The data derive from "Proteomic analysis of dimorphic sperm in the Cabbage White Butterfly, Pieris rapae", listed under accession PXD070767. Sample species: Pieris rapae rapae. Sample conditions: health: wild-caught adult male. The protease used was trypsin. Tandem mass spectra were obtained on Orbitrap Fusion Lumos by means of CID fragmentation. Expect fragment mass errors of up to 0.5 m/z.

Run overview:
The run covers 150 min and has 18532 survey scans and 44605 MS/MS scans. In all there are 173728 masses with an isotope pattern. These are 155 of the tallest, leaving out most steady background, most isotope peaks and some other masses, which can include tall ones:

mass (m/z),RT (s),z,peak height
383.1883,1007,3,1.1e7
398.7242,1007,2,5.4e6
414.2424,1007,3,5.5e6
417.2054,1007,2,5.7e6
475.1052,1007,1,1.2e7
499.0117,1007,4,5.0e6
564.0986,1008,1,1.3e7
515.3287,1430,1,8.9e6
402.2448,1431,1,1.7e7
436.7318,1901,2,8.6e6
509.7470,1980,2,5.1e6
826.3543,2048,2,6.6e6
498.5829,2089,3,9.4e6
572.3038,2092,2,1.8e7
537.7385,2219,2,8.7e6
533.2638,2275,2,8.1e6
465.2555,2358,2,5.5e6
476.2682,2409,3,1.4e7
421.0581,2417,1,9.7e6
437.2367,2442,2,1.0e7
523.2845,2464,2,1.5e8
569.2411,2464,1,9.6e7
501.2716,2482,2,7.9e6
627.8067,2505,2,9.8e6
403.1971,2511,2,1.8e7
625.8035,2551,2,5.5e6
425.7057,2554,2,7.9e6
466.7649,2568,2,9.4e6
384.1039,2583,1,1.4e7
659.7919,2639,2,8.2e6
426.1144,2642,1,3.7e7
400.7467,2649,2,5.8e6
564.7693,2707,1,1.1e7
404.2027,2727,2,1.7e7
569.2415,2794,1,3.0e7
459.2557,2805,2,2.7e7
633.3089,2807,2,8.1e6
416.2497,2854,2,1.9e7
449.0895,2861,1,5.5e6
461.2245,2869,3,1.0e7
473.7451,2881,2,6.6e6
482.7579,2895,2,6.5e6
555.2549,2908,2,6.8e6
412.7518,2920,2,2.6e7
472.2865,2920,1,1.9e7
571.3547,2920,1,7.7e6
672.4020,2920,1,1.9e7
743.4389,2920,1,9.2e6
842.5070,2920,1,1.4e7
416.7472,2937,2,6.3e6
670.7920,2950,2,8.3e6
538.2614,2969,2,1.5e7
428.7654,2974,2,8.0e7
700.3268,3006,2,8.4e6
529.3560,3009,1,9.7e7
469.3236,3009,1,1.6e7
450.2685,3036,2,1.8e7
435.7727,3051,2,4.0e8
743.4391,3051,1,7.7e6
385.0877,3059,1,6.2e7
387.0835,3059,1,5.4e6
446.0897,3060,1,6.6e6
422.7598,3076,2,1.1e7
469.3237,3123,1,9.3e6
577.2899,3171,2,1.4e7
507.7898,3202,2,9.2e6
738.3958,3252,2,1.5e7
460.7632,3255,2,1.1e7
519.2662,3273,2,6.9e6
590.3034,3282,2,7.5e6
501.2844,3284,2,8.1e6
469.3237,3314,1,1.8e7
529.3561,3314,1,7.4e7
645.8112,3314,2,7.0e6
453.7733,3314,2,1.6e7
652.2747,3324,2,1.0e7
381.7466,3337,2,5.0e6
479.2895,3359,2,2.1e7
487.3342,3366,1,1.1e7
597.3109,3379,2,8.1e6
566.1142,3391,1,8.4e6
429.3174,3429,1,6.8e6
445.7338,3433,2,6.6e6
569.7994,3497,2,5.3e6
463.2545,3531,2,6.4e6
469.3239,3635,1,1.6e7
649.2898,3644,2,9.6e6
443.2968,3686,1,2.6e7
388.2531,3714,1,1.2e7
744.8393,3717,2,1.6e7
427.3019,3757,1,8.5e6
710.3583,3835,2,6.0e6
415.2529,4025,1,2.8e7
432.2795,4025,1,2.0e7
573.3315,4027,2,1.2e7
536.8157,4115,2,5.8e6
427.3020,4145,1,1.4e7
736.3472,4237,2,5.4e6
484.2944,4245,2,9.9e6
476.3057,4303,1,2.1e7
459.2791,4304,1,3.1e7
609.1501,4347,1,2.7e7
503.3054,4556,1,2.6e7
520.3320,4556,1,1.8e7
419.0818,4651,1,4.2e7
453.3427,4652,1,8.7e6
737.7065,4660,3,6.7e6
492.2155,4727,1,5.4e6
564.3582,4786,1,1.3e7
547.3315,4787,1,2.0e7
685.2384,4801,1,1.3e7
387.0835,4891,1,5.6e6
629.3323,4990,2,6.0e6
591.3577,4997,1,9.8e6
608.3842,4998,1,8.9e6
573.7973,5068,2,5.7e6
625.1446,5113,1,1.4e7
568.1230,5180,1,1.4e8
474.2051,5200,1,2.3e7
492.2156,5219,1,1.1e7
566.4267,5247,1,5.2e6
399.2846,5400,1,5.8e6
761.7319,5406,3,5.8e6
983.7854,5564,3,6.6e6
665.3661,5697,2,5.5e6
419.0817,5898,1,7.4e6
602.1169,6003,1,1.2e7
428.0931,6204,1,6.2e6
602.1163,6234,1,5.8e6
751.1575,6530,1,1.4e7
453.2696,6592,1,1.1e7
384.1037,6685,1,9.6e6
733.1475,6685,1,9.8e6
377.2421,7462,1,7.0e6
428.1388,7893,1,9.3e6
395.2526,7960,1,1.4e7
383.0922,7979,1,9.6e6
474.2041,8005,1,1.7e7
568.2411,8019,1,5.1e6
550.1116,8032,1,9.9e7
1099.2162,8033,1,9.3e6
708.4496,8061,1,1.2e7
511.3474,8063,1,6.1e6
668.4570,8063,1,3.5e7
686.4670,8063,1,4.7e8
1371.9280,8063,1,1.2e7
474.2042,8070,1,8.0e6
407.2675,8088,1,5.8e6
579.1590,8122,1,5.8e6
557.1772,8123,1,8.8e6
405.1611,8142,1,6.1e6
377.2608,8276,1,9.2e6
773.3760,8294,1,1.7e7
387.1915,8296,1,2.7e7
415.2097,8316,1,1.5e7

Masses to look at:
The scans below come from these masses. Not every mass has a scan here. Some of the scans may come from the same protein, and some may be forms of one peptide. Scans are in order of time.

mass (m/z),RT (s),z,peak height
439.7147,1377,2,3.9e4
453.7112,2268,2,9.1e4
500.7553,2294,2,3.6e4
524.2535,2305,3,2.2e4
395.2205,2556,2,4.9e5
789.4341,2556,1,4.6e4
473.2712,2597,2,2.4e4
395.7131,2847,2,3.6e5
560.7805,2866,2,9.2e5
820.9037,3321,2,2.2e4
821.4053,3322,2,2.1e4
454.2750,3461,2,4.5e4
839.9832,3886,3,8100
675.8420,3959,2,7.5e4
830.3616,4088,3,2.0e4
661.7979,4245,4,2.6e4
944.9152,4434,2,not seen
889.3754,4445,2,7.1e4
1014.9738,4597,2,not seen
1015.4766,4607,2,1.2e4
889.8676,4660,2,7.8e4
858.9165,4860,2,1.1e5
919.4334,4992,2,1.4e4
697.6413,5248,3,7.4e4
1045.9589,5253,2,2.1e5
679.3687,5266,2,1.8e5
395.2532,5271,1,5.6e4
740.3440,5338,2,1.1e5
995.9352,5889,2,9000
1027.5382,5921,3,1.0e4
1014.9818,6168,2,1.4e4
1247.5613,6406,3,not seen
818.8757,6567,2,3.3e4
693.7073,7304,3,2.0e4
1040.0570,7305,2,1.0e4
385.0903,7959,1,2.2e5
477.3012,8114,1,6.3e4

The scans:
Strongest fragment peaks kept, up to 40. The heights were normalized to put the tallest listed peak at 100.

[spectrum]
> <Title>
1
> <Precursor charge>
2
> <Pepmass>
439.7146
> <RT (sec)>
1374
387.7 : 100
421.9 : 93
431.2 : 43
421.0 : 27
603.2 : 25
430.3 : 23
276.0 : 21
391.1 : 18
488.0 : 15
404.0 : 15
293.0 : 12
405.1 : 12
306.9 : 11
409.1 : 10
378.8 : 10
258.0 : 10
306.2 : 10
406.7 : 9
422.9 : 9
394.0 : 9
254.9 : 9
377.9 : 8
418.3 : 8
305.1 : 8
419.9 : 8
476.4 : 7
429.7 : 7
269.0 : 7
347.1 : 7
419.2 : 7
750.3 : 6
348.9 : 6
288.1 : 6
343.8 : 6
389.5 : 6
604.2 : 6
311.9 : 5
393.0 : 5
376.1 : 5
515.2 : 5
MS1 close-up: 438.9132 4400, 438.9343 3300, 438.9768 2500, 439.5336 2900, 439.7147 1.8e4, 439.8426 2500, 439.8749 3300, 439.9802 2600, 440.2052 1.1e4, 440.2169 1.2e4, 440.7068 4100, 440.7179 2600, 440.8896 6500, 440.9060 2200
Peaks accounted for: 488.0 y4, 750.3 y6, 258.0 b2-H2O or y2-H2O, 276.0 y2 or b2, 391.1 y3 or b3, 603.2 y5 or b5
Top hit: KFDPDEK
Confidence in the match: 95%
Alternative assignments: none close
Protein: Chemosensory protein 12 (A0A5B8GB06, Pieris rapae)

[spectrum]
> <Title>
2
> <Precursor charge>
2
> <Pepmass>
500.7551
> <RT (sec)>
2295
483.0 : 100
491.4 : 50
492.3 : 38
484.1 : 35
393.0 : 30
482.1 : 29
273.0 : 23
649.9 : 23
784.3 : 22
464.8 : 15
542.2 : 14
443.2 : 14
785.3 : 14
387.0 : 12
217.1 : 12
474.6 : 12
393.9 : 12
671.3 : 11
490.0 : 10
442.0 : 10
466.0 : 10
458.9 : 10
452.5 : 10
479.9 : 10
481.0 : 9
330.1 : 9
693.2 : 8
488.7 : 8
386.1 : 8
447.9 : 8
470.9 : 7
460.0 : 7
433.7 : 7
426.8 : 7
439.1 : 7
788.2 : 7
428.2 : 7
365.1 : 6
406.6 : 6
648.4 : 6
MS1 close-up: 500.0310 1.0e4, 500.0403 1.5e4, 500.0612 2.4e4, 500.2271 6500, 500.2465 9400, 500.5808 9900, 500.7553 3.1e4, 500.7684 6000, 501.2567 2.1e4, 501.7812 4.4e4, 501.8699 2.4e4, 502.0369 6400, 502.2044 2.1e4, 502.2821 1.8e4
Peaks accounted for: 428.2 y4, 542.2 y5, 671.3 y6, 784.3 y7, 393.0 y7++, 217.1 b2, 330.1 b3, 491.4 precursor-H2O++, 785.3 y7 isotope
Top hit: SELENPGVR
Confidence in the match: 60%
Alternative assignments: none close
Protein: tyrosinase (PIBRA_LOCUS4924, A0A9P0TCV9, Pieris brassicae), if the peptide is right

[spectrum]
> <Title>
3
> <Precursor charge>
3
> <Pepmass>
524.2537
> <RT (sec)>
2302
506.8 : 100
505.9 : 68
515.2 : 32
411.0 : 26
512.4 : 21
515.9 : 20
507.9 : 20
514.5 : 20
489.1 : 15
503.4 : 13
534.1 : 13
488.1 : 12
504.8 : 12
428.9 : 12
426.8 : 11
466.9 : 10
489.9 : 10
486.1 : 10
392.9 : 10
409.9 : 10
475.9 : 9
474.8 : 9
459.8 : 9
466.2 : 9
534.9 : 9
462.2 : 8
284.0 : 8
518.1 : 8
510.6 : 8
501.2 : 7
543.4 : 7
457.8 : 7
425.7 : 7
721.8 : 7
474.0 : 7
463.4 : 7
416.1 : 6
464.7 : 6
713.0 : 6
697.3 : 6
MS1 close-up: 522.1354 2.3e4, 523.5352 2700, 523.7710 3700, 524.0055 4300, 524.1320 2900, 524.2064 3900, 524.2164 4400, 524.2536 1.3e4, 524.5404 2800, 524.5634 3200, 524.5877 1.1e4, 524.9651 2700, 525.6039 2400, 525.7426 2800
Peaks accounted for: 534.1 y5, 697.3 y6, 392.9 y7++, 466.2 y8++, 543.4 y10++, 721.8 y14++
Top hit: KTGQAPGFSYSDANK
Confidence in the match: 99%
Alternative assignments: none close
Protein: Cytochrome c domain-containing protein (PMACD_LOCUS13870, A0A821WV61, Pieris macdunnoughi)

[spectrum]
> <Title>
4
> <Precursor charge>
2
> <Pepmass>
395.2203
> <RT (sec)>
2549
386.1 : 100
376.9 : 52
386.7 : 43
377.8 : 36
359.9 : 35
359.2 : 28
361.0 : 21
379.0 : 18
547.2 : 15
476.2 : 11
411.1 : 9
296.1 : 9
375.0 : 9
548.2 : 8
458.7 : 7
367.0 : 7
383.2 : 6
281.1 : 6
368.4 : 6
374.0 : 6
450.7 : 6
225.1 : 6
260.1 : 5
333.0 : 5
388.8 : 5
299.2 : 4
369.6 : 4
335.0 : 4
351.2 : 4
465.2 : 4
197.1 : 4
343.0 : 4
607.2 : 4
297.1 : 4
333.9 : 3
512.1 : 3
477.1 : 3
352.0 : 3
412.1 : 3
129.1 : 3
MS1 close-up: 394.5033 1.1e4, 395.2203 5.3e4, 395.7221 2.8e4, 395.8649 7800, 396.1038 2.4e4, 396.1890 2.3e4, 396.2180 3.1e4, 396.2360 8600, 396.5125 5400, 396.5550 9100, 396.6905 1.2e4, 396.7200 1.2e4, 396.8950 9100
Peaks accounted for: 260.1 y2, 476.2 y4, 547.2 y5, 129.1 y1-H2O, 225.1 b2-H2O, 296.1 b3-H2O, 411.1 b4-H2O, 512.1 b5-H2O, 386.1 precursor-H2O++, 412.1 b4-H2O isotope, 477.1 y4 isotope
Top hit: ELADTLK
Confidence in the match: 90%
Alternative assignments: none close
Protein: Uncharacterized protein (PIBRA_LOCUS7946, A0A9P0XE49, Pieris brassicae)

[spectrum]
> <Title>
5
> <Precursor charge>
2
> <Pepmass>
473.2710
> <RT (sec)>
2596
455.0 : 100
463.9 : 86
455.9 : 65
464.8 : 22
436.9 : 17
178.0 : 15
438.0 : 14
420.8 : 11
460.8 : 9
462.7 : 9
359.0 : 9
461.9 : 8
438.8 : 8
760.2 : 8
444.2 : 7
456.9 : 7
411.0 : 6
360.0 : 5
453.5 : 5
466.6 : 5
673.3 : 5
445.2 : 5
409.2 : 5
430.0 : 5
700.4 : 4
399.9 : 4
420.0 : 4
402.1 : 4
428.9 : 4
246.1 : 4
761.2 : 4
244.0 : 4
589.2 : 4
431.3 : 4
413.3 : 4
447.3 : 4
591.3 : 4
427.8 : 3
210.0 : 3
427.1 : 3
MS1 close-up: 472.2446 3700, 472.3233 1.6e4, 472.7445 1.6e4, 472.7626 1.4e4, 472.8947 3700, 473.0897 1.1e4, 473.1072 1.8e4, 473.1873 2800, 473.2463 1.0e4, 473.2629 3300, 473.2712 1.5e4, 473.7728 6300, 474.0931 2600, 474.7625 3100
Peaks accounted for: 246.1 y2, 402.1 y4, 673.3 y7, 409.2 y9++, 700.4 b9, 463.9 precursor-H2O++
Top hit: AGGSSLAGVVK
Confidence in the match: 98%
Alternative assignments: none close
Protein: Uncharacterized protein (PIBRA_LOCUS6874, A0A9P0TKP9, Pieris brassicae)

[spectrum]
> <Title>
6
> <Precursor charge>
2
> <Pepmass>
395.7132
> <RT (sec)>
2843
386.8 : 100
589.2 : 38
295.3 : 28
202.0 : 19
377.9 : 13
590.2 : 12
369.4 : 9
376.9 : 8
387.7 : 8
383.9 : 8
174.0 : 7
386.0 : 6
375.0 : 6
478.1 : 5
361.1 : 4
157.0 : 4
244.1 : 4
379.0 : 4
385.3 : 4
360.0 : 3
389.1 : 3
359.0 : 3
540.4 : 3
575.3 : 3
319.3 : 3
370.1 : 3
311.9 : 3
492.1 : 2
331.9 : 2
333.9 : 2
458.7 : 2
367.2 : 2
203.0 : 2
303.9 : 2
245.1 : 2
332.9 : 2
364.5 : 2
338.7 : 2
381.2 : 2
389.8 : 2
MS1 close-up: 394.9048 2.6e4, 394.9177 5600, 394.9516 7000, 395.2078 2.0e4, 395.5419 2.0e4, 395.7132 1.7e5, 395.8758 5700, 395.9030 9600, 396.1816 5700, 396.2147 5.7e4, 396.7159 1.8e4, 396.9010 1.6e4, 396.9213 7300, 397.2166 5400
Peaks accounted for: 492.1 y4, 589.2 y5, 295.3 y5++, 202.0 b2, 157.0 y1-H2O, 361.1 y3-H2O, 174.0 a2, 386.8 precursor-H2O++, 590.2 y5 isotope
Top hit: NSPLFGR
Confidence in the match: 50%
Alternative assignments: none close
Protein: Peptidase S1 domain-containing protein (PIBRA_LOCUS1769, A0A9P0T0B7, Pieris brassicae), if the peptide is right

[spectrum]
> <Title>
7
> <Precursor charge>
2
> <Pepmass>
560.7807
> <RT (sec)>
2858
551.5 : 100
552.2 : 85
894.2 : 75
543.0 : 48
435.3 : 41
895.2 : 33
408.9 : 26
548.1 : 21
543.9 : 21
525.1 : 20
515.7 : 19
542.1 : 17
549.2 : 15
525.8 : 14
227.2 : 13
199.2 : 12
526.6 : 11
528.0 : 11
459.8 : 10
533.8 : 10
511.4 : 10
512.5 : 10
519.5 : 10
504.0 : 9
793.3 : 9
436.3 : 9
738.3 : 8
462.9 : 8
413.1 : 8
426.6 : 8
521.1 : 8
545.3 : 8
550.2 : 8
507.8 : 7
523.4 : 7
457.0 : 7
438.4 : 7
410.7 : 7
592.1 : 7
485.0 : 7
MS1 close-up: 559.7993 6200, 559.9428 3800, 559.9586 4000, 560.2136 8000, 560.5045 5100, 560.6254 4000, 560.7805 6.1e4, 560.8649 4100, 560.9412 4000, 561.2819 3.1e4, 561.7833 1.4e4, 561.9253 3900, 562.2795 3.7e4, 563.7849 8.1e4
Peaks accounted for: 793.3 y6, 894.2 y7, 227.2 b2, 199.2 a2, 551.5 precursor-H2O++, 895.2 y7 isotope
Top hit: ILTDEEC(+57.02)IK
Confidence in the match: 98%
Alternative assignments: none close
Protein: Peptidase S1 domain-containing protein (PMACD_LOCUS4587, A0A821Q800, Pieris macdunnoughi)

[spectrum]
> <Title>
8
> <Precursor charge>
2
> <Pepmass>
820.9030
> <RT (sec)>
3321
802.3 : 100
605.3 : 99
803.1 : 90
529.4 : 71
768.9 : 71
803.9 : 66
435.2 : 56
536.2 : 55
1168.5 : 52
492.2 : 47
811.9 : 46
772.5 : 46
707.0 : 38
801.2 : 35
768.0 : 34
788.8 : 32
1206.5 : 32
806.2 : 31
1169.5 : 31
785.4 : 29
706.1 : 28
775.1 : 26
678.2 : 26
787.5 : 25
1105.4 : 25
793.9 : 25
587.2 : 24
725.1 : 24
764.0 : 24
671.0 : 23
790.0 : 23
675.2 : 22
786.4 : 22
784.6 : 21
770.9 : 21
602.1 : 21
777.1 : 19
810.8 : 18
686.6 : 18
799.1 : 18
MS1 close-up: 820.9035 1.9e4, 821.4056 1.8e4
Peaks accounted for: 435.2 y3, 536.2 y4, 678.2 y6, 806.2 y8, 1168.5 y11, 1105.4 b12, 1206.5 b13, 602.1 b6-H2O, 811.9 precursor-H2O++, 1169.5 y11 isotope
Top hit: SGQTVFSQGAAATPYR
Confidence in the match: 90%
Alternative assignments: none close
Protein: Acetyl-CoA hydrolase (PIBRA_LOCUS12762, A0A9P0XJ75, Pieris brassicae)

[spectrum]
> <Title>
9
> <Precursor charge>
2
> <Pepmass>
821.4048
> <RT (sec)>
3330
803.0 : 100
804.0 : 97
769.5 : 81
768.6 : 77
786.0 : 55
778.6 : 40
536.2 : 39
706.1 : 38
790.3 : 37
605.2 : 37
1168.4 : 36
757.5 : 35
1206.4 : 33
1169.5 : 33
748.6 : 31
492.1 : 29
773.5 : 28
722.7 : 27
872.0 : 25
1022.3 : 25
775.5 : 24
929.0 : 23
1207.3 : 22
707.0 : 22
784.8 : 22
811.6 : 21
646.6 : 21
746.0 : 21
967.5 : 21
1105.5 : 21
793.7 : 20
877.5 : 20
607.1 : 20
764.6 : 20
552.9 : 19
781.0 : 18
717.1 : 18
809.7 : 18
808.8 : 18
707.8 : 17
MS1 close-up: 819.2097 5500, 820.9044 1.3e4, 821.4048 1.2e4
Peaks accounted for: 536.2 y4, 607.1 y5, 1168.4 y11, 1105.5 b12, 1206.4 b13, 811.6 precursor-H2O++, 1169.5 y11 isotope, 1207.3 b13 isotope
Top hit: SGQTVFSQGAAATPYR isolated at M+1
Confidence in the match: 35%
Alternative assignments: none close
Protein: Acetyl-CoA hydrolase (PIBRA_LOCUS12762, A0A9P0XJ75, Pieris brassicae), if the peptide is right

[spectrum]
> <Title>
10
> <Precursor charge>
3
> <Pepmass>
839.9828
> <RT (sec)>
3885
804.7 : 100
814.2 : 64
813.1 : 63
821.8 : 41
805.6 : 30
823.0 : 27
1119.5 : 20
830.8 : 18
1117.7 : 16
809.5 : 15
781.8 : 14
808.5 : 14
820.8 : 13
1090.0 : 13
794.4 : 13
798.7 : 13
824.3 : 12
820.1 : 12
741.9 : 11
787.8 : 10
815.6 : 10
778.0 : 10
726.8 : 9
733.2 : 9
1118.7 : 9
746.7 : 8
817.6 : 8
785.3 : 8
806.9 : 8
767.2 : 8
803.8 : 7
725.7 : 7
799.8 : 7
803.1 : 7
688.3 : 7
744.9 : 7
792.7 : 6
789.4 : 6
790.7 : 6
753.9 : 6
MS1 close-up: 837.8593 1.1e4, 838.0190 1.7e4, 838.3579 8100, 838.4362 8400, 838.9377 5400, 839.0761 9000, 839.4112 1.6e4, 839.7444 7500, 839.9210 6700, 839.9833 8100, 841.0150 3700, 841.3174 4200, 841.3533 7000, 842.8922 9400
Peaks accounted for: none
Top hit: unidentified

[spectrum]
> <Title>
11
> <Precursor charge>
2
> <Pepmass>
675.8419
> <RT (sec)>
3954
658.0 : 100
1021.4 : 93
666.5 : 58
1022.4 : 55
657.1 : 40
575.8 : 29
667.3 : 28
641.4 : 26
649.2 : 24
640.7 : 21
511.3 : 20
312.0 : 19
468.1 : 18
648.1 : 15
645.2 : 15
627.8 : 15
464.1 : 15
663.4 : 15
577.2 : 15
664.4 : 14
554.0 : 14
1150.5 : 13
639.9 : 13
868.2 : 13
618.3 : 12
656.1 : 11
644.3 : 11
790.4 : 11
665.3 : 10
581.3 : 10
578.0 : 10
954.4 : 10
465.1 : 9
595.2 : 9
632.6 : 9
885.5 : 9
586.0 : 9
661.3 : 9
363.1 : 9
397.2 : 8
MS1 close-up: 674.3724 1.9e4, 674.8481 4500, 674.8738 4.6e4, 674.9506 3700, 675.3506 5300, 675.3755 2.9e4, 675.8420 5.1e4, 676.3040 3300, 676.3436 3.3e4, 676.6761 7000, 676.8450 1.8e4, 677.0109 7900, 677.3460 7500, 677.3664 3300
Peaks accounted for: 397.2 y3, 468.1 y4, 581.3 y5, 1021.4 y9, 511.3 y9++, 1150.5 y10, 575.8 y10++, 657.1 b6, 954.4 b9, 312.0 b3-H2O, 666.5 precursor-H2O++, 1022.4 y9 isotope
Top hit: LSEPDDLIAYSK
Confidence in the match: 95%
Alternative assignments: none close
Protein: Renin receptor (PMACD_LOCUS4656, A0A821Q9Q1, Pieris macdunnoughi)

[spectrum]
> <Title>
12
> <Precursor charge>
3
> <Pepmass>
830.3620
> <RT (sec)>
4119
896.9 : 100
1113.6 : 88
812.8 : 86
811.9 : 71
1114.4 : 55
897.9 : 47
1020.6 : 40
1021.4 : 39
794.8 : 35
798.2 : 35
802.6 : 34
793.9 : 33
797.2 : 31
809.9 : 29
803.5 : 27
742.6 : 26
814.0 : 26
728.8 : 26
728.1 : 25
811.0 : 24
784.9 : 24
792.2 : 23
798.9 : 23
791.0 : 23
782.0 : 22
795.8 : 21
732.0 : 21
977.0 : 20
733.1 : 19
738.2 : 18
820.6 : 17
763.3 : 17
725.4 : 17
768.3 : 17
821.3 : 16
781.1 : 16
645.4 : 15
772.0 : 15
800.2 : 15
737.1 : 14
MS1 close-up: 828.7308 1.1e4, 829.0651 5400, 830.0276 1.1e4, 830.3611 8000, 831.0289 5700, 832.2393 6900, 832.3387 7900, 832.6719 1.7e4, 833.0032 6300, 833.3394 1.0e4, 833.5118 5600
Peaks accounted for: 645.4 y12++, 725.4 y13++, 798.9 y14++, 896.9 y16++, 977.0 y17++, 1020.6 y18++, 1113.6 y20++, 797.2 y21+++
Top hit: VYGESC(+57.02)PVFC(+57.02)PSHYSPVC(+57.02)GASK isolated at M+1
Confidence in the match: 90%
Alternative assignments: none close
Protein: Kazal-like domain-containing protein (PIBRA_LOCUS6787, A0A9P0TMR3, Pieris brassicae)

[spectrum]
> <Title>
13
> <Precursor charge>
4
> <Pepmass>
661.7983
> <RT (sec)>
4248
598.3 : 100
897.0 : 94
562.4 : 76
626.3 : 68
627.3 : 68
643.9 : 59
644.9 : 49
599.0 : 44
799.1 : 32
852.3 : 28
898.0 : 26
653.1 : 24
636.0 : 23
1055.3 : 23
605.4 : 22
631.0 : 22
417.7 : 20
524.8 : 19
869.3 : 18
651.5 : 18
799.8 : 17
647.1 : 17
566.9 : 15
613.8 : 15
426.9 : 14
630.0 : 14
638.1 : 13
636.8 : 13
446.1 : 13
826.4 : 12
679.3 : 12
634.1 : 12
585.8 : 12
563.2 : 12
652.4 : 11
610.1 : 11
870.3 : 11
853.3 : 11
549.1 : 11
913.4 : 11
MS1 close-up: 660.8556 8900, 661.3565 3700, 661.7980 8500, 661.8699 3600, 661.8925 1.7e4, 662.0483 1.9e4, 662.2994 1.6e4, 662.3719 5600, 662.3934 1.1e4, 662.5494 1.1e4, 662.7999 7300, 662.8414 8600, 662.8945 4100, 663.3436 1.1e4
Peaks accounted for: 799.1 y14++, 897.0 y16++, 605.4 b5, 852.3 b7, 426.9 b7++, 524.8 b9++, 598.3 b10++ or y16+++, 853.3 b7 isotope
Top hit: RVYGESC(+57.02)PVFC(+57.02)PSHYSPVC(+57.02)GASK
Confidence in the match: 90%
Alternative assignments: none close
Protein: Kazal-like domain-containing protein (PIBRA_LOCUS6787, A0A9P0TMR3, Pieris brassicae)

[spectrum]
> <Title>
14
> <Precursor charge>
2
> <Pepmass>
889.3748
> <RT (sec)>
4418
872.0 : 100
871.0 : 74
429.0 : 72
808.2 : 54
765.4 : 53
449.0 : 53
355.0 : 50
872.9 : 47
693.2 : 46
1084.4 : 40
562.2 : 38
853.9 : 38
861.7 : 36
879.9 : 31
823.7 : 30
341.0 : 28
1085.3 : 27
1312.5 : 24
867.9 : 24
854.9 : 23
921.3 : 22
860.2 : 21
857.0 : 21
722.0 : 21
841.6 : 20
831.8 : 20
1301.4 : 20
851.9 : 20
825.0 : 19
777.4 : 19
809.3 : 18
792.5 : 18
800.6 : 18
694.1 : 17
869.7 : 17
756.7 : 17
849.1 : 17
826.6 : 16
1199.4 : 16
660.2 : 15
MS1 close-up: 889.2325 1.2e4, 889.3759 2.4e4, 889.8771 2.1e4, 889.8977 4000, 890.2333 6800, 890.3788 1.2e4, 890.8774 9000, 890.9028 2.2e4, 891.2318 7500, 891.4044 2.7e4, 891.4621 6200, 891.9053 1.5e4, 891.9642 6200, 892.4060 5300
Peaks accounted for: 449.0 y3, 562.2 y4, 693.2 y5, 808.2 y6, 921.3 y7, 1084.4 y8, 1301.4 y10, 765.4 y12++, 694.1 b6, 1199.4 b10-NH3, 1312.5 b11-NH3, 809.3 y6 isotope
Top hit: TFNNGC(+57.02)YLDMINC(+57.02)R
Confidence in the match: 99%
Alternative assignments: none close
Protein: Kazal-like domain-containing protein (PIBRA_LOCUS6787, A0A9P0TMR3, Pieris brassicae)

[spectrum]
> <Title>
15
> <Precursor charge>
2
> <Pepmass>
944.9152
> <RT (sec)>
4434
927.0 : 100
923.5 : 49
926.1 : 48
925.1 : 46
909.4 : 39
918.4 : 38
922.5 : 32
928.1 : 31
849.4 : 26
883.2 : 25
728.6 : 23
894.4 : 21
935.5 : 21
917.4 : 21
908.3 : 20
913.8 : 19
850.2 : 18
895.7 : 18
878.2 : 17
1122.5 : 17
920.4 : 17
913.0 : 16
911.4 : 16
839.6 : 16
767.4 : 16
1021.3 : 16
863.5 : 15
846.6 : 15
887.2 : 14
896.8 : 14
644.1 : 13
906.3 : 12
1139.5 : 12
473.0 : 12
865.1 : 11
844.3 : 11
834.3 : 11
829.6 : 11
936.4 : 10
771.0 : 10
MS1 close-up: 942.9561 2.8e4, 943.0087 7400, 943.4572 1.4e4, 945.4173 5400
Peaks accounted for: 849.4 y7, 920.4 y8, 1021.3 y9, 1122.5 y10, 767.4 b6
Top hit: DPIDYYTTANDNLDMK
Confidence in the match: 90%
Alternative assignments: none close
Protein: Chemosensory protein 12 (A0A5B8GB06, Pieris rapae)

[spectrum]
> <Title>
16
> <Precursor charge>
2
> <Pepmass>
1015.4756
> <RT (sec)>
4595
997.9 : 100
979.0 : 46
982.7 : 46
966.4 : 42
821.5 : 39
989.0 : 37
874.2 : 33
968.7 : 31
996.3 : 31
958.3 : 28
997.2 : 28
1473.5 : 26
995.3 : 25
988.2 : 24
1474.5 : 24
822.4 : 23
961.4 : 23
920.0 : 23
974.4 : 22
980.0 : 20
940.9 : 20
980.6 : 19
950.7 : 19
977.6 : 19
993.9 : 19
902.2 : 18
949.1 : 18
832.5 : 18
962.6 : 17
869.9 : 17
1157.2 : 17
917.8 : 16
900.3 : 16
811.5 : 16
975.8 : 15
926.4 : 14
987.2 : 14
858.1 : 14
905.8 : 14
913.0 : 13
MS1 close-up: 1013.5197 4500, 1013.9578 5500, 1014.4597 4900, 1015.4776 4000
Peaks accounted for: 874.2 y6, 1473.5 y12, 858.1 y15++, 958.3 y17++, 811.5 b9-H2O, 926.4 b10-NH3, 1474.5 y12 isotope
Top hit: INSGAISADNIVDC(+57.02)YNFR isolated at M+1
Confidence in the match: 35%
Alternative assignments: none close
Protein: Renin receptor (PMACD_LOCUS4656, A0A821Q9Q1, Pieris macdunnoughi), if the peptide is right

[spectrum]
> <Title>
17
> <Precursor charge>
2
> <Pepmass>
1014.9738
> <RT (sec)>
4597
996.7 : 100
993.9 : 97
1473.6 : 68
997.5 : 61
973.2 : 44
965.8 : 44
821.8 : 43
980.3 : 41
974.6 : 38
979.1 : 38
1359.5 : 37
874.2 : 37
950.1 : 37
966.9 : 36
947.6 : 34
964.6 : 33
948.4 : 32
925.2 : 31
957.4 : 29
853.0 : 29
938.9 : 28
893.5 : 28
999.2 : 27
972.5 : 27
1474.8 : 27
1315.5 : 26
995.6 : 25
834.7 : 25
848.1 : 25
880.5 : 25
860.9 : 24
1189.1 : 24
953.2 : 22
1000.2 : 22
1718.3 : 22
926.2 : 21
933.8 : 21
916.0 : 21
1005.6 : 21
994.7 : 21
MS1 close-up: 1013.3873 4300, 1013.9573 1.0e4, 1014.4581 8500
Peaks accounted for: 874.2 y6, 973.2 y7, 1315.5 y10, 1473.6 y12, 1474.8 y12 isotope
Top hit: INSGAISADNIVDC(+57.02)YNFR
Confidence in the match: 60%
Alternative assignments: none close
Protein: Renin receptor (PMACD_LOCUS4656, A0A821Q9Q1, Pieris macdunnoughi), if the peptide is right

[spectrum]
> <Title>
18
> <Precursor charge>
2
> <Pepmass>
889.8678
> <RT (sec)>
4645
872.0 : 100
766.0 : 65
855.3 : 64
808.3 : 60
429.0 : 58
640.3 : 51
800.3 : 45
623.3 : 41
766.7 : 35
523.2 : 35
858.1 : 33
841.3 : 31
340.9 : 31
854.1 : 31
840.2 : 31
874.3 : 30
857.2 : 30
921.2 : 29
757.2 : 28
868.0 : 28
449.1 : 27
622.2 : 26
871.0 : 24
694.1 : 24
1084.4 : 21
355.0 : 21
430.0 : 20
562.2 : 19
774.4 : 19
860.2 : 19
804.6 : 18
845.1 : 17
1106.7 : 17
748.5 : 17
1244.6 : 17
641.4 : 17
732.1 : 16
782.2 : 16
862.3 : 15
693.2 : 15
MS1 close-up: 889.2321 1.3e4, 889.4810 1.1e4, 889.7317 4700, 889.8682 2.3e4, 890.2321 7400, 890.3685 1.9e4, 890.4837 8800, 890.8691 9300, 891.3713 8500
Against scan 14, the neutral mass is about 0.99 Da heavier. Recurring here: that scan's y3, y4, y5, y6, y7 and y8.
Peaks accounted for: 449.1 y3, 562.2 y4, 693.2 y5, 808.3 y6, 921.2 y7, 1084.4 y8, 1244.6 y9, 766.0 y12++, 858.1 b7, 840.2 b7-H2O
Top hit: TFNN(+0.98)GC(+57.02)YLDMINC(+57.02)R
Confidence in the match: 80%
Alternative assignments: TFN(+0.98)NGC(+57.02)YLDMINC(+57.02)R, 20%
Same sequence; the site is what is uncertain.
Protein: Kazal-like domain-containing protein (PIBRA_LOCUS6787, A0A9P0TMR3, Pieris brassicae)

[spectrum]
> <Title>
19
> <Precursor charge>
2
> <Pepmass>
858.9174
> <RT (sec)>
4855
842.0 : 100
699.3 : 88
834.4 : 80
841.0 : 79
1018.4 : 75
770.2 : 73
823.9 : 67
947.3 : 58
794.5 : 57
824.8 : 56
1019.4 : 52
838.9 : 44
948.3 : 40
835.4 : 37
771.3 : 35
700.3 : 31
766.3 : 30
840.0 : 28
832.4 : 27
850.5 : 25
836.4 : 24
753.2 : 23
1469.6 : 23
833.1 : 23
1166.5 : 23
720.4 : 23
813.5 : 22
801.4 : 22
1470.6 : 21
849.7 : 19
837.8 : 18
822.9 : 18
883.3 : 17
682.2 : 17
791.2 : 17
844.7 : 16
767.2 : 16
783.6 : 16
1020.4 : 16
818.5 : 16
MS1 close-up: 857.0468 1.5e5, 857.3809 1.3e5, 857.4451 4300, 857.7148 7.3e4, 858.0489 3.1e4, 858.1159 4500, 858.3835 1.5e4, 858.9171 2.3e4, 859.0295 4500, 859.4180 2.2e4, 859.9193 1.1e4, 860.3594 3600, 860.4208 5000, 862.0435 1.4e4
Peaks accounted for: 720.4 y6, 834.4 y7, 947.3 y8, 1018.4 y9, 766.3 y14++, 794.5 y15++, 699.3 b7, 770.2 b8, 883.3 b9, 1469.6 b14, 682.2 b7-NH3, 753.2 b8-NH3, 849.7 precursor-H2O++, 700.3 b7 isotope, 771.3 b8 isotope, 835.4 y7 isotope, 948.3 y8 isotope, 1019.4 y9 isotope, 1470.6 b14 isotope
Top hit: (+42.01)-SGGLDNLALNEEDVTK
Confidence in the match: 90%
Alternative assignments: none close
Protein: Small ribosomal subunit protein uS2 (PIBRA_LOCUS6149, A0A9P0XAW3, Pieris brassicae)

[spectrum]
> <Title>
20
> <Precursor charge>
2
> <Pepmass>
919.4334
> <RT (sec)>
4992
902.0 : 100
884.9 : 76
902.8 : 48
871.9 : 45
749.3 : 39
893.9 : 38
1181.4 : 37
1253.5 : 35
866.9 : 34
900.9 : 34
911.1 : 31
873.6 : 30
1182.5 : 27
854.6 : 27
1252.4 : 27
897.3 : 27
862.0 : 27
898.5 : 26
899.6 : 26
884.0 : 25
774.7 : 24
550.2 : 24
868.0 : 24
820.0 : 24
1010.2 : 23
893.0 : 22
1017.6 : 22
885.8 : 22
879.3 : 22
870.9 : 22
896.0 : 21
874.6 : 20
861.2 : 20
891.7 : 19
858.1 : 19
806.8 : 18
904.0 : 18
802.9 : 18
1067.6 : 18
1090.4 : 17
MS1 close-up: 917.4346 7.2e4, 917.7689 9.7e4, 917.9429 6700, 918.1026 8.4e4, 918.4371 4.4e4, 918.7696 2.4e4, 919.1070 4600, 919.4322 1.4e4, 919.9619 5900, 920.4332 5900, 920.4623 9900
Peaks accounted for: none
Top hit: none found

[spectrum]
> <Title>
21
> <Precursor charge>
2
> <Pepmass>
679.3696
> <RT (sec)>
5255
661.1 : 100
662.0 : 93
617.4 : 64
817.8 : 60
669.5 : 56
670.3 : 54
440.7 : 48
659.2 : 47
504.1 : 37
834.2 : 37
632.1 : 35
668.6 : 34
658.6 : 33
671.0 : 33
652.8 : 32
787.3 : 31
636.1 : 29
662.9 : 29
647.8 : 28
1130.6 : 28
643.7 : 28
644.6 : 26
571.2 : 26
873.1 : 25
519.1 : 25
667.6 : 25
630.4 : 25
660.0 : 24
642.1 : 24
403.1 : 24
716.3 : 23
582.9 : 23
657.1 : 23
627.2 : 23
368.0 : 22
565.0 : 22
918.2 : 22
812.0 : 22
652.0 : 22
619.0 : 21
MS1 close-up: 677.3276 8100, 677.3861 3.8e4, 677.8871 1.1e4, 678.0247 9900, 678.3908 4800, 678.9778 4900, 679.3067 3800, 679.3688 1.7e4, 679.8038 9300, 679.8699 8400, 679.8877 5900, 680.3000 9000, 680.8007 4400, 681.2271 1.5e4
Peaks accounted for: 403.1 y3, 504.1 y4, 617.4 y5, 716.3 y6, 787.3 y7, 571.2 b5, 642.1 b6
Top hit: DINDIAVLTLDR
Confidence in the match: 98%
Alternative assignments: none close
Protein: Peptidase S1 domain-containing protein (PMACD_LOCUS4587, A0A821Q800, Pieris macdunnoughi)

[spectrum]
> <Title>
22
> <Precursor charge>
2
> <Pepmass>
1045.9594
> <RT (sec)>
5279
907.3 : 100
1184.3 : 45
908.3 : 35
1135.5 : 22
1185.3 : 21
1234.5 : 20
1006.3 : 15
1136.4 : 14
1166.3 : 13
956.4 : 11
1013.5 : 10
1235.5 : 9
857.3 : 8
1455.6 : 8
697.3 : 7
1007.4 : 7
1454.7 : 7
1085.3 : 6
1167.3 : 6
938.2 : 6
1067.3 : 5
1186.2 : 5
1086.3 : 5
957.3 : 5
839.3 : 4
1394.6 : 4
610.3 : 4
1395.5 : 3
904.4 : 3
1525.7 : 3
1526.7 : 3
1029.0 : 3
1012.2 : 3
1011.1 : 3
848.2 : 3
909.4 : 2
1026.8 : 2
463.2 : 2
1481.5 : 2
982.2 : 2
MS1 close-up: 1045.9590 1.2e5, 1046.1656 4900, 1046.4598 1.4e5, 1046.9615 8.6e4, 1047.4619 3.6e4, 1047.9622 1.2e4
Peaks accounted for: 463.2 y3, 610.3 y4, 697.3 y5, 907.3 y7, 1006.3 y8, 1135.5 y9, 1234.5 y10, 1454.7 y12, 1525.7 y13, 857.3 b8, 956.4 b9, 1085.3 b10, 1184.3 b11, 1394.6 b13, 1481.5 b14, 839.3 b8-H2O, 938.2 b9-H2O, 1067.3 b10-H2O, 1166.3 b11-H2O, 908.3 y7 isotope, 957.3 b9 isotope, 1007.4 y8 isotope, 1086.3 b10 isotope, 1136.4 y9 isotope, 1167.3 b11-H2O isotope, 1185.3 b11 isotope, 1235.5 y10 isotope, 1395.5 b13 isotope, 1526.7 y13 isotope
Top hit: GDDDYAGYVEVPLSFC(+57.02)QR
Confidence in the match: 99%
Alternative assignments: none close
Protein: Kazal-like domain-containing protein (PIBRA_LOCUS6787, A0A9P0TMR3, Pieris brassicae)

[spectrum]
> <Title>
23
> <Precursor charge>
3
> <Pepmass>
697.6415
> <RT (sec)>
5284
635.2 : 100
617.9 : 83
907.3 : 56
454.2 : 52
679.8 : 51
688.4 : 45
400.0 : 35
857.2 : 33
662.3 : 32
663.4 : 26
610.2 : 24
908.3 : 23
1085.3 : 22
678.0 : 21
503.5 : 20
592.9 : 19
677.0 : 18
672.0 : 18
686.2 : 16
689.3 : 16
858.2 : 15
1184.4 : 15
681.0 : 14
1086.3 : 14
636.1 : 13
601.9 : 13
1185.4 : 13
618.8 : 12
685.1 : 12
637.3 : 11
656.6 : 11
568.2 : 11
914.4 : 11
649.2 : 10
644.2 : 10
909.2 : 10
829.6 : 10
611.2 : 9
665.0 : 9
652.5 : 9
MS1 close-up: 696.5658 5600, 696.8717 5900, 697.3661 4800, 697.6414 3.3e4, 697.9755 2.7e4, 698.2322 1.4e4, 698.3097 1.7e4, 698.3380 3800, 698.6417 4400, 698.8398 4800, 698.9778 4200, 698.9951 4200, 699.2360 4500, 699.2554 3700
The same neutral mass as scan 22, at another charge and at about the same time. The peaks in common include scan 22's b8, b10, b11, y4 and y7.
Peaks accounted for: 610.2 y4, 907.3 y7, 454.2 y7++, 568.2 y9++, 617.9 y10++, 857.2 b8, 1085.3 b10, 1184.4 b11, 592.9 b11++, 611.2 y4 isotope, 858.2 b8 isotope, 908.3 y7 isotope, 1086.3 b10 isotope, 1185.4 b11 isotope
Top hit: GDDDYAGYVEVPLSFC(+57.02)QR
Confidence in the match: 90%
Alternative assignments: none close
Protein: Kazal-like domain-containing protein (PIBRA_LOCUS6787, A0A9P0TMR3, Pieris brassicae)

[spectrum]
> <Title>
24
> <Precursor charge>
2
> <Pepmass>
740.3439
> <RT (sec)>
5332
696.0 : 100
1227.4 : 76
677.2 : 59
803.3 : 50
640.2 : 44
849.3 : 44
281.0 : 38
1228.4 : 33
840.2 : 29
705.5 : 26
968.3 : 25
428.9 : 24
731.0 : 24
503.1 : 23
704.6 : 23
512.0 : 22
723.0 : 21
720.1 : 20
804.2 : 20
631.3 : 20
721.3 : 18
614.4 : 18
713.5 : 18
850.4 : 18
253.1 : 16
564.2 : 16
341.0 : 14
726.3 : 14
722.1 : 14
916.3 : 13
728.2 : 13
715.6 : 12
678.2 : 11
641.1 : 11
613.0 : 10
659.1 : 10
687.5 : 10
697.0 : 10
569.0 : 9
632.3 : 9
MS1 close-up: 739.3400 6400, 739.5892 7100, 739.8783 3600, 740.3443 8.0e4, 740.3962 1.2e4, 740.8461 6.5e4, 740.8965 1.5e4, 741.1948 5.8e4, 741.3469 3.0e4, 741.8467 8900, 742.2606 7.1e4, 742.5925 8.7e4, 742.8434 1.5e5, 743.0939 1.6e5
Peaks accounted for: 253.1 y2, 512.0 y4, 640.2 y5, 803.3 y6, 916.3 y7, 564.2 b5, 677.2 b6, 840.2 b7, 968.3 b8, 1227.4 b10, 659.1 b6-H2O, 641.1 y5 isotope, 678.2 b6 isotope, 804.2 y6 isotope, 1228.4 b10 isotope
Top hit: ALSEYLYQC(+57.02)VYA
Confidence in the match: 90%
Alternative assignments: none close
Protein: Uncharacterized protein (PIBRA_LOCUS7946, A0A9P0XE49, Pieris brassicae)

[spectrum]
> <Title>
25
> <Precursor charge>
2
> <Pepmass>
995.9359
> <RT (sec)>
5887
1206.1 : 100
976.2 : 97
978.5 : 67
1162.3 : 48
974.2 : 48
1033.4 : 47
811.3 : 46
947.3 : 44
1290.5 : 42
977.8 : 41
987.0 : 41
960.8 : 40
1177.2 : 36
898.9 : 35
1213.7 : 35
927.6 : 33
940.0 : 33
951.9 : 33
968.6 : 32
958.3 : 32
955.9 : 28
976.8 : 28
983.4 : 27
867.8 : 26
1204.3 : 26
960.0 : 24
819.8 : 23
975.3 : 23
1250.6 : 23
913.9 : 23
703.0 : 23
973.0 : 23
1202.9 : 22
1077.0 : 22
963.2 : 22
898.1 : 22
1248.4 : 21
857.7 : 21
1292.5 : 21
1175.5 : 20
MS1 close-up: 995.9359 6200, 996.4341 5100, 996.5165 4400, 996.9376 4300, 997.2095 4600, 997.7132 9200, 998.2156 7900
Peaks accounted for: 976.2 y7, 1033.4 y8, 1162.3 y9, 958.3 b9, 1290.5 b12, 811.3 b8-H2O, 987.0 precursor-H2O++
Top hit: (+42.01)-GDEEAATLEGQFYEFSR
Confidence in the match: 90%
Alternative assignments: none close
Protein: Uncharacterized protein (PMACD_LOCUS465, A0A821L966, Pieris macdunnoughi)

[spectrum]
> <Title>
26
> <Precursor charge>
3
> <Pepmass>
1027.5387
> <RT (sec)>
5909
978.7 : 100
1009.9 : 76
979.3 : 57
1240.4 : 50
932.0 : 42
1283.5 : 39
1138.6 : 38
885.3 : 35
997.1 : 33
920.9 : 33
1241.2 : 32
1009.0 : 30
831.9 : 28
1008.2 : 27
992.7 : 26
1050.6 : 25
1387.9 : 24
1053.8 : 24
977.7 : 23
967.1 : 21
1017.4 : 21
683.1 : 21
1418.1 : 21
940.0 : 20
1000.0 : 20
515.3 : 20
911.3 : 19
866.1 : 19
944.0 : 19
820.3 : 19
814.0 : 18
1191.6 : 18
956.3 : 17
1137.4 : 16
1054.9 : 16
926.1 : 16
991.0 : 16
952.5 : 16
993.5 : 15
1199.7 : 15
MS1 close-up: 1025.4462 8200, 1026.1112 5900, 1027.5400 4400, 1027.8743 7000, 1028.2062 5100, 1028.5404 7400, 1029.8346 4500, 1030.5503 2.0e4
Peaks accounted for: 515.3 y4, 683.1 y6, 1240.4 y12, 1283.5 b11, 820.3 b15++, 920.9 b17++, 911.3 b17-H2O++, 940.0 b18-H2O++
Top hit: LQIVEAC(+57.02)QRQGSVVAVTGDGVNDAPALRR isolated at M+1
Confidence in the match: 30%
Alternative assignments: none close
Protein: Na(+)/K(+)-exchanging ATPase (PIBRA_LOCUS1019, A0A9P0SVV3, Pieris brassicae), if the peptide is right

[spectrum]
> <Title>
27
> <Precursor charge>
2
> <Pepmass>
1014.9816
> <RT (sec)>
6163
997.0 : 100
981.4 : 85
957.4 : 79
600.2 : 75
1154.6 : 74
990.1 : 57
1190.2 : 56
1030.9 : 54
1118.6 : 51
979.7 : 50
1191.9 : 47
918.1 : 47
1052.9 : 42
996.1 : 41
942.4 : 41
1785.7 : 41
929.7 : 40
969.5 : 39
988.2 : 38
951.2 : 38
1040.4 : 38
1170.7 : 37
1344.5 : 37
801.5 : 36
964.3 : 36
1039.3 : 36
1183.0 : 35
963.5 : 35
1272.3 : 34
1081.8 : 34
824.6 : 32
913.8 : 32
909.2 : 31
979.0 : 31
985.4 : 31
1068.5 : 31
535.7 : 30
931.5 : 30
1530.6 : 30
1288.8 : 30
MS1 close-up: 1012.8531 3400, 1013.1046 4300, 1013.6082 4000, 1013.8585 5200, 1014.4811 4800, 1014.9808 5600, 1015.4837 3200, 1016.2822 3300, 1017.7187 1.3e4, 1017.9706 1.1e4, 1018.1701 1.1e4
Peaks accounted for: 600.2 y5, 1039.3 y8, 929.7 y15++, 1118.6 b10-H2O
Top hit: GITWSDDTLFEYLENPK isolated at M+1
Confidence in the match: 30%
Alternative assignments: SGKFAYFDHGWWTNRR isolated at M+1, 5%
The fragments do not clearly separate these candidates.
Protein: Cytochrome c domain-containing protein (PMACD_LOCUS13870, A0A821WV61, Pieris macdunnoughi), if the peptide is right

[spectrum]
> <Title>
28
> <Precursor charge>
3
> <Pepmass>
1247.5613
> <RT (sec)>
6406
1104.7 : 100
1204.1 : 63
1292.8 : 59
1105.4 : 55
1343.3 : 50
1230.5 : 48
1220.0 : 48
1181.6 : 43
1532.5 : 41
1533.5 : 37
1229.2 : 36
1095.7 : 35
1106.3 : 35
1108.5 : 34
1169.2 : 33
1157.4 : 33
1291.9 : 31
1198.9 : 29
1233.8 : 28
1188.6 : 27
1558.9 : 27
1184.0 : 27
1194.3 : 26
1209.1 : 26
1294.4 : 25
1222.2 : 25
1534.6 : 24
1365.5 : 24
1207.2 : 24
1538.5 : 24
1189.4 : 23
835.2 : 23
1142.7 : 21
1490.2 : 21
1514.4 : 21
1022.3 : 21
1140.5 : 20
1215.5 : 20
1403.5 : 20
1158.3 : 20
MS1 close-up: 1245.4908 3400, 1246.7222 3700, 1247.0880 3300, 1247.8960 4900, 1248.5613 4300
Peaks accounted for: 835.2 y8, 1108.5 y10, 1104.7 y21++, 1169.2 y22++, 1291.9 y24++, 1157.4 b12, 1403.5 b14, 1532.5 b15, 1538.5 b30++, 1233.8 y23-H2O++, 1140.5 b12-NH3, 1158.3 b12 isotope, 1533.5 b15 isotope
Top hit: DGC(+57.02)QGDSGGPLLVFEPDGNYVQAGVVSWGIGC(+57.02)ADSR isolated at M+1
Confidence in the match: 55%
Alternative assignments: none close
Protein: Peptidase S1 domain-containing protein (PMACD_LOCUS4587, A0A821Q800, Pieris macdunnoughi), if the peptide is right

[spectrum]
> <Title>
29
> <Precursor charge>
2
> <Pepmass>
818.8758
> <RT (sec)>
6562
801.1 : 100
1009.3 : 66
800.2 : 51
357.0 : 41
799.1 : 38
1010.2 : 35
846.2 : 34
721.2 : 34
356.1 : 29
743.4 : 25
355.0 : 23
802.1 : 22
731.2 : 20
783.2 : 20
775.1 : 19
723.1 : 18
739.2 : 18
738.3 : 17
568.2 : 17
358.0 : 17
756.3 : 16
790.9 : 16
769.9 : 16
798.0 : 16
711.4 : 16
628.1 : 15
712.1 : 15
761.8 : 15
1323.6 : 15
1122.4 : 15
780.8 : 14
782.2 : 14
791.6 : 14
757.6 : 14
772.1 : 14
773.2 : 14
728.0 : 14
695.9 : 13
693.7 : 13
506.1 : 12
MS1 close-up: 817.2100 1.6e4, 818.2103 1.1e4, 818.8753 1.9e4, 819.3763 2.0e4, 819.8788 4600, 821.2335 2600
Peaks accounted for: 568.2 y4, 731.2 y5, 846.2 y6, 1009.3 y7, 1122.4 y8, 628.1 b6, 1323.6 y10 or b11-NH3, 1010.2 y7 isotope
Top hit: ITVSNLYDYRDYD
Confidence in the match: 50%
Alternative assignments: ITVSNIYDYRDYD, 50%
The I/L forms fit the peaks equally well.
Protein: Kazal-like domain-containing protein (PIBRA_LOCUS6787, A0A9P0TMR3, Pieris brassicae)

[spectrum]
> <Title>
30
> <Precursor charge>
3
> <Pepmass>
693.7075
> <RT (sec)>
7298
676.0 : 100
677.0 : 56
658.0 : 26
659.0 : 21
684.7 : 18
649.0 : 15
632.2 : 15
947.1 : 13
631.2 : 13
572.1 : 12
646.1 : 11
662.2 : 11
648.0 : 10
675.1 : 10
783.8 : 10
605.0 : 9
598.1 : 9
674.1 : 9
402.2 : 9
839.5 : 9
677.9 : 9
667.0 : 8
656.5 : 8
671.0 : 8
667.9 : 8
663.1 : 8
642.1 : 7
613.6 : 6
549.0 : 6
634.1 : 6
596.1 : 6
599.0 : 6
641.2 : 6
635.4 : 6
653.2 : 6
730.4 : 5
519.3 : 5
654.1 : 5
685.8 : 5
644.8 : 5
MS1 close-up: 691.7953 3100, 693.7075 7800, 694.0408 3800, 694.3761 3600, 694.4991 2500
Peaks accounted for: 402.2 y4, 947.1 y19++, 662.2 b6, 605.0 b12++, 676.0 b14++, 839.5 b17++, 667.0 b14-H2O++
Top hit: SVVTQFVSSMAAAADVLALAK
Confidence in the match: 60%
Alternative assignments: none close
Protein: Cytochrome b-c1 complex subunit Rieske, mitochondrial (PIBRA_LOCUS3170, A0A9P0T7J9, Pieris brassicae), if the peptide is right

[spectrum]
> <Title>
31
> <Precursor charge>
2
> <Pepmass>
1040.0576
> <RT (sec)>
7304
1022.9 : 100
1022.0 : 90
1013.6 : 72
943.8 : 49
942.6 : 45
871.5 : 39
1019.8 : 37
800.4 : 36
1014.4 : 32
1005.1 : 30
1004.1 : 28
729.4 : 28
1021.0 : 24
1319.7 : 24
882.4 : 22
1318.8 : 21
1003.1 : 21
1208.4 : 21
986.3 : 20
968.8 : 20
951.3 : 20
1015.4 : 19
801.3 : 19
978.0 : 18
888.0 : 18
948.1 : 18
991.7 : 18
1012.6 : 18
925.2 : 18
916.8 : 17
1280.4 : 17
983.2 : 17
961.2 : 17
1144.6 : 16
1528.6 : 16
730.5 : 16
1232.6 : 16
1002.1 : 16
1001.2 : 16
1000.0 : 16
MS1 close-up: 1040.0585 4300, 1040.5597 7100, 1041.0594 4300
Peaks accounted for: 729.4 y7, 800.4 y8, 871.5 y9, 942.6 y10, 1013.6 y11, 1144.6 y12, 1318.8 y14, 1208.4 b12, 730.5 y7 isotope, 801.3 y8 isotope, 1014.4 y11 isotope
Top hit: SVVTQFVSSMAAAADVLALAK
Confidence in the match: 90%
Alternative assignments: none close
Protein: Cytochrome b-c1 complex subunit Rieske, mitochondrial (PIBRA_LOCUS3170, A0A9P0T7J9, Pieris brassicae)

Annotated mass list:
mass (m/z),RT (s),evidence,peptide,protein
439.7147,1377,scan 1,KFDPDEK,Chemosensory protein 12 (A0A5B8GB06)
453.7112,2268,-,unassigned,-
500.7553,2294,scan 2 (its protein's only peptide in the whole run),SELENPGVR (uncertain),"tyrosinase (A0A9P0TCV9), if the peptide is right (rests on one peptide)"
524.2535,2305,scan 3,KTGQAPGFSYSDANK,Cytochrome c domain-containing protein (A0A821WV61)
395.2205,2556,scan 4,ELADTLK,Uncharacterized protein (A0A9P0XE49)
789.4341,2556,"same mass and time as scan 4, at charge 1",ELADTLK,Uncharacterized protein (A0A9P0XE49)
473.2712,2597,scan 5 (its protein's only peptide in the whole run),AGGSSLAGVVK,Uncharacterized protein (A0A9P0TKP9) (rests on one peptide)
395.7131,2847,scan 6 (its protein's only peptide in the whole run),NSPLFGR (only a guess),"Peptidase S1 domain-containing protein (A0A9P0T0B7), if the peptide is right (rests on one peptide)"
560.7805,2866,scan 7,ILTDEEC(+57.02)IK,Peptidase S1 domain-containing protein (A0A821Q800)
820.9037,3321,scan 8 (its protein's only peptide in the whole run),SGQTVFSQGAAATPYR,Acetyl-CoA hydrolase (A0A9P0XJ75) (rests on one peptide)
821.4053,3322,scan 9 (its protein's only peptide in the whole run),SGQTVFSQGAAATPYR isolated at M+1 (only a guess),"Acetyl-CoA hydrolase (A0A9P0XJ75), if the peptide is right (rests on one peptide)"
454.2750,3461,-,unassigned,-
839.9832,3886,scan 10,unassigned,-
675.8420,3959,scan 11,LSEPDDLIAYSK,Renin receptor (A0A821Q9Q1)
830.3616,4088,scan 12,VYGESC(+57.02)PVFC(+57.02)PSHYSPVC(+57.02)GASK isolated at M+1,Kazal-like domain-containing protein (A0A9P0TMR3)
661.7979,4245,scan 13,RVYGESC(+57.02)PVFC(+57.02)PSHYSPVC(+57.02)GASK,Kazal-like domain-containing protein (A0A9P0TMR3)
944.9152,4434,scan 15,DPIDYYTTANDNLDMK,Chemosensory protein 12 (A0A5B8GB06)
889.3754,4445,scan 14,TFNNGC(+57.02)YLDMINC(+57.02)R,Kazal-like domain-containing protein (A0A9P0TMR3)
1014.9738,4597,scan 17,INSGAISADNIVDC(+57.02)YNFR (uncertain),"Renin receptor (A0A821Q9Q1), if the peptide is right"
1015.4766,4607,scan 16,INSGAISADNIVDC(+57.02)YNFR isolated at M+1 (only a guess),"Renin receptor (A0A821Q9Q1), if the peptide is right"
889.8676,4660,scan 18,TFNN(+0.98)GC(+57.02)YLDMINC(+57.02)R (site uncertain),Kazal-like domain-containing protein (A0A9P0TMR3)
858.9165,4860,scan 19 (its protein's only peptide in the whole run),(+42.01)-SGGLDNLALNEEDVTK,Small ribosomal subunit protein uS2 (A0A9P0XAW3) (rests on one peptide)
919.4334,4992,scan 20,unassigned,-
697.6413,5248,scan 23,GDDDYAGYVEVPLSFC(+57.02)QR,Kazal-like domain-containing protein (A0A9P0TMR3)
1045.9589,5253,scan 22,GDDDYAGYVEVPLSFC(+57.02)QR,Kazal-like domain-containing protein (A0A9P0TMR3)
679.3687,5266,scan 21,DINDIAVLTLDR,Peptidase S1 domain-containing protein (A0A821Q800)
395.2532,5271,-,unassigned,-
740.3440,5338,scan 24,ALSEYLYQC(+57.02)VYA,Uncharacterized protein (A0A9P0XE49)
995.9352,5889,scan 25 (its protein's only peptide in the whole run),(+42.01)-GDEEAATLEGQFYEFSR,Uncharacterized protein (A0A821L966) (rests on one peptide)
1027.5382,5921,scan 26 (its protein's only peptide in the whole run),LQIVEAC(+57.02)QRQGSVVAVTGDGVNDAPALRR isolated at M+1 (only a guess),"Na(+)/K(+)-exchanging ATPase (A0A9P0SVV3), if the peptide is right (rests on one peptide)"
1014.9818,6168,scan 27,GITWSDDTLFEYLENPK isolated at M+1 (only a guess),"Cytochrome c domain-containing protein (A0A821WV61), if the peptide is right"
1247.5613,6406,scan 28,DGC(+57.02)QGDSGGPLLVFEPDGNYVQAGVVSWGIGC(+57.02)ADSR isolated at M+1 (uncertain),"Peptidase S1 domain-containing protein (A0A821Q800), if the peptide is right"
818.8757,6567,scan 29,ITVSNLYDYRDYD (I or L uncertain),Kazal-like domain-containing protein (A0A9P0TMR3)
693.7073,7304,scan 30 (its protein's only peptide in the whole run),SVVTQFVSSMAAAADVLALAK (uncertain),"Cytochrome b-c1 complex subunit Rieske, mitochondrial (A0A9P0T7J9), if the peptide is right (rests on one peptide)"
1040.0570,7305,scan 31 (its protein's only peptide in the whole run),SVVTQFVSSMAAAADVLALAK,"Cytochrome b-c1 complex subunit Rieske, mitochondrial (A0A9P0T7J9) (rests on one peptide)"
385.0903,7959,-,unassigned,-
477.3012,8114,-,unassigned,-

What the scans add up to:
- Scans 1 and 15: 2 peptides of Chemosensory protein 12 (A0A5B8GB06, Pieris rapae). These scans cover residues 16-31 and 104-110 of its 122 residues.
- Scans 4 and 24: 2 peptides of Uncharacterized protein (PIBRA_LOCUS7946, A0A9P0XE49, Pieris brassicae). These scans cover residues 284-290 and 415-426 of its 426 residues.
- Scans 7 and 21: 2 peptides of Peptidase S1 domain-containing protein (PMACD_LOCUS4587, A0A821Q800, Pieris macdunnoughi). These scans cover residues 69-80 and 362-370 of its 452 residues. Scan 28 may belong here too.
- Scans 12, 13, 14, 18, 22, 23 and 29: 5 peptides of Kazal-like domain-containing protein (PIBRA_LOCUS6787, A0A9P0TMR3, Pieris brassicae). These scans cover residues 80-102, 110-141 and 152-164 of its 164 residues.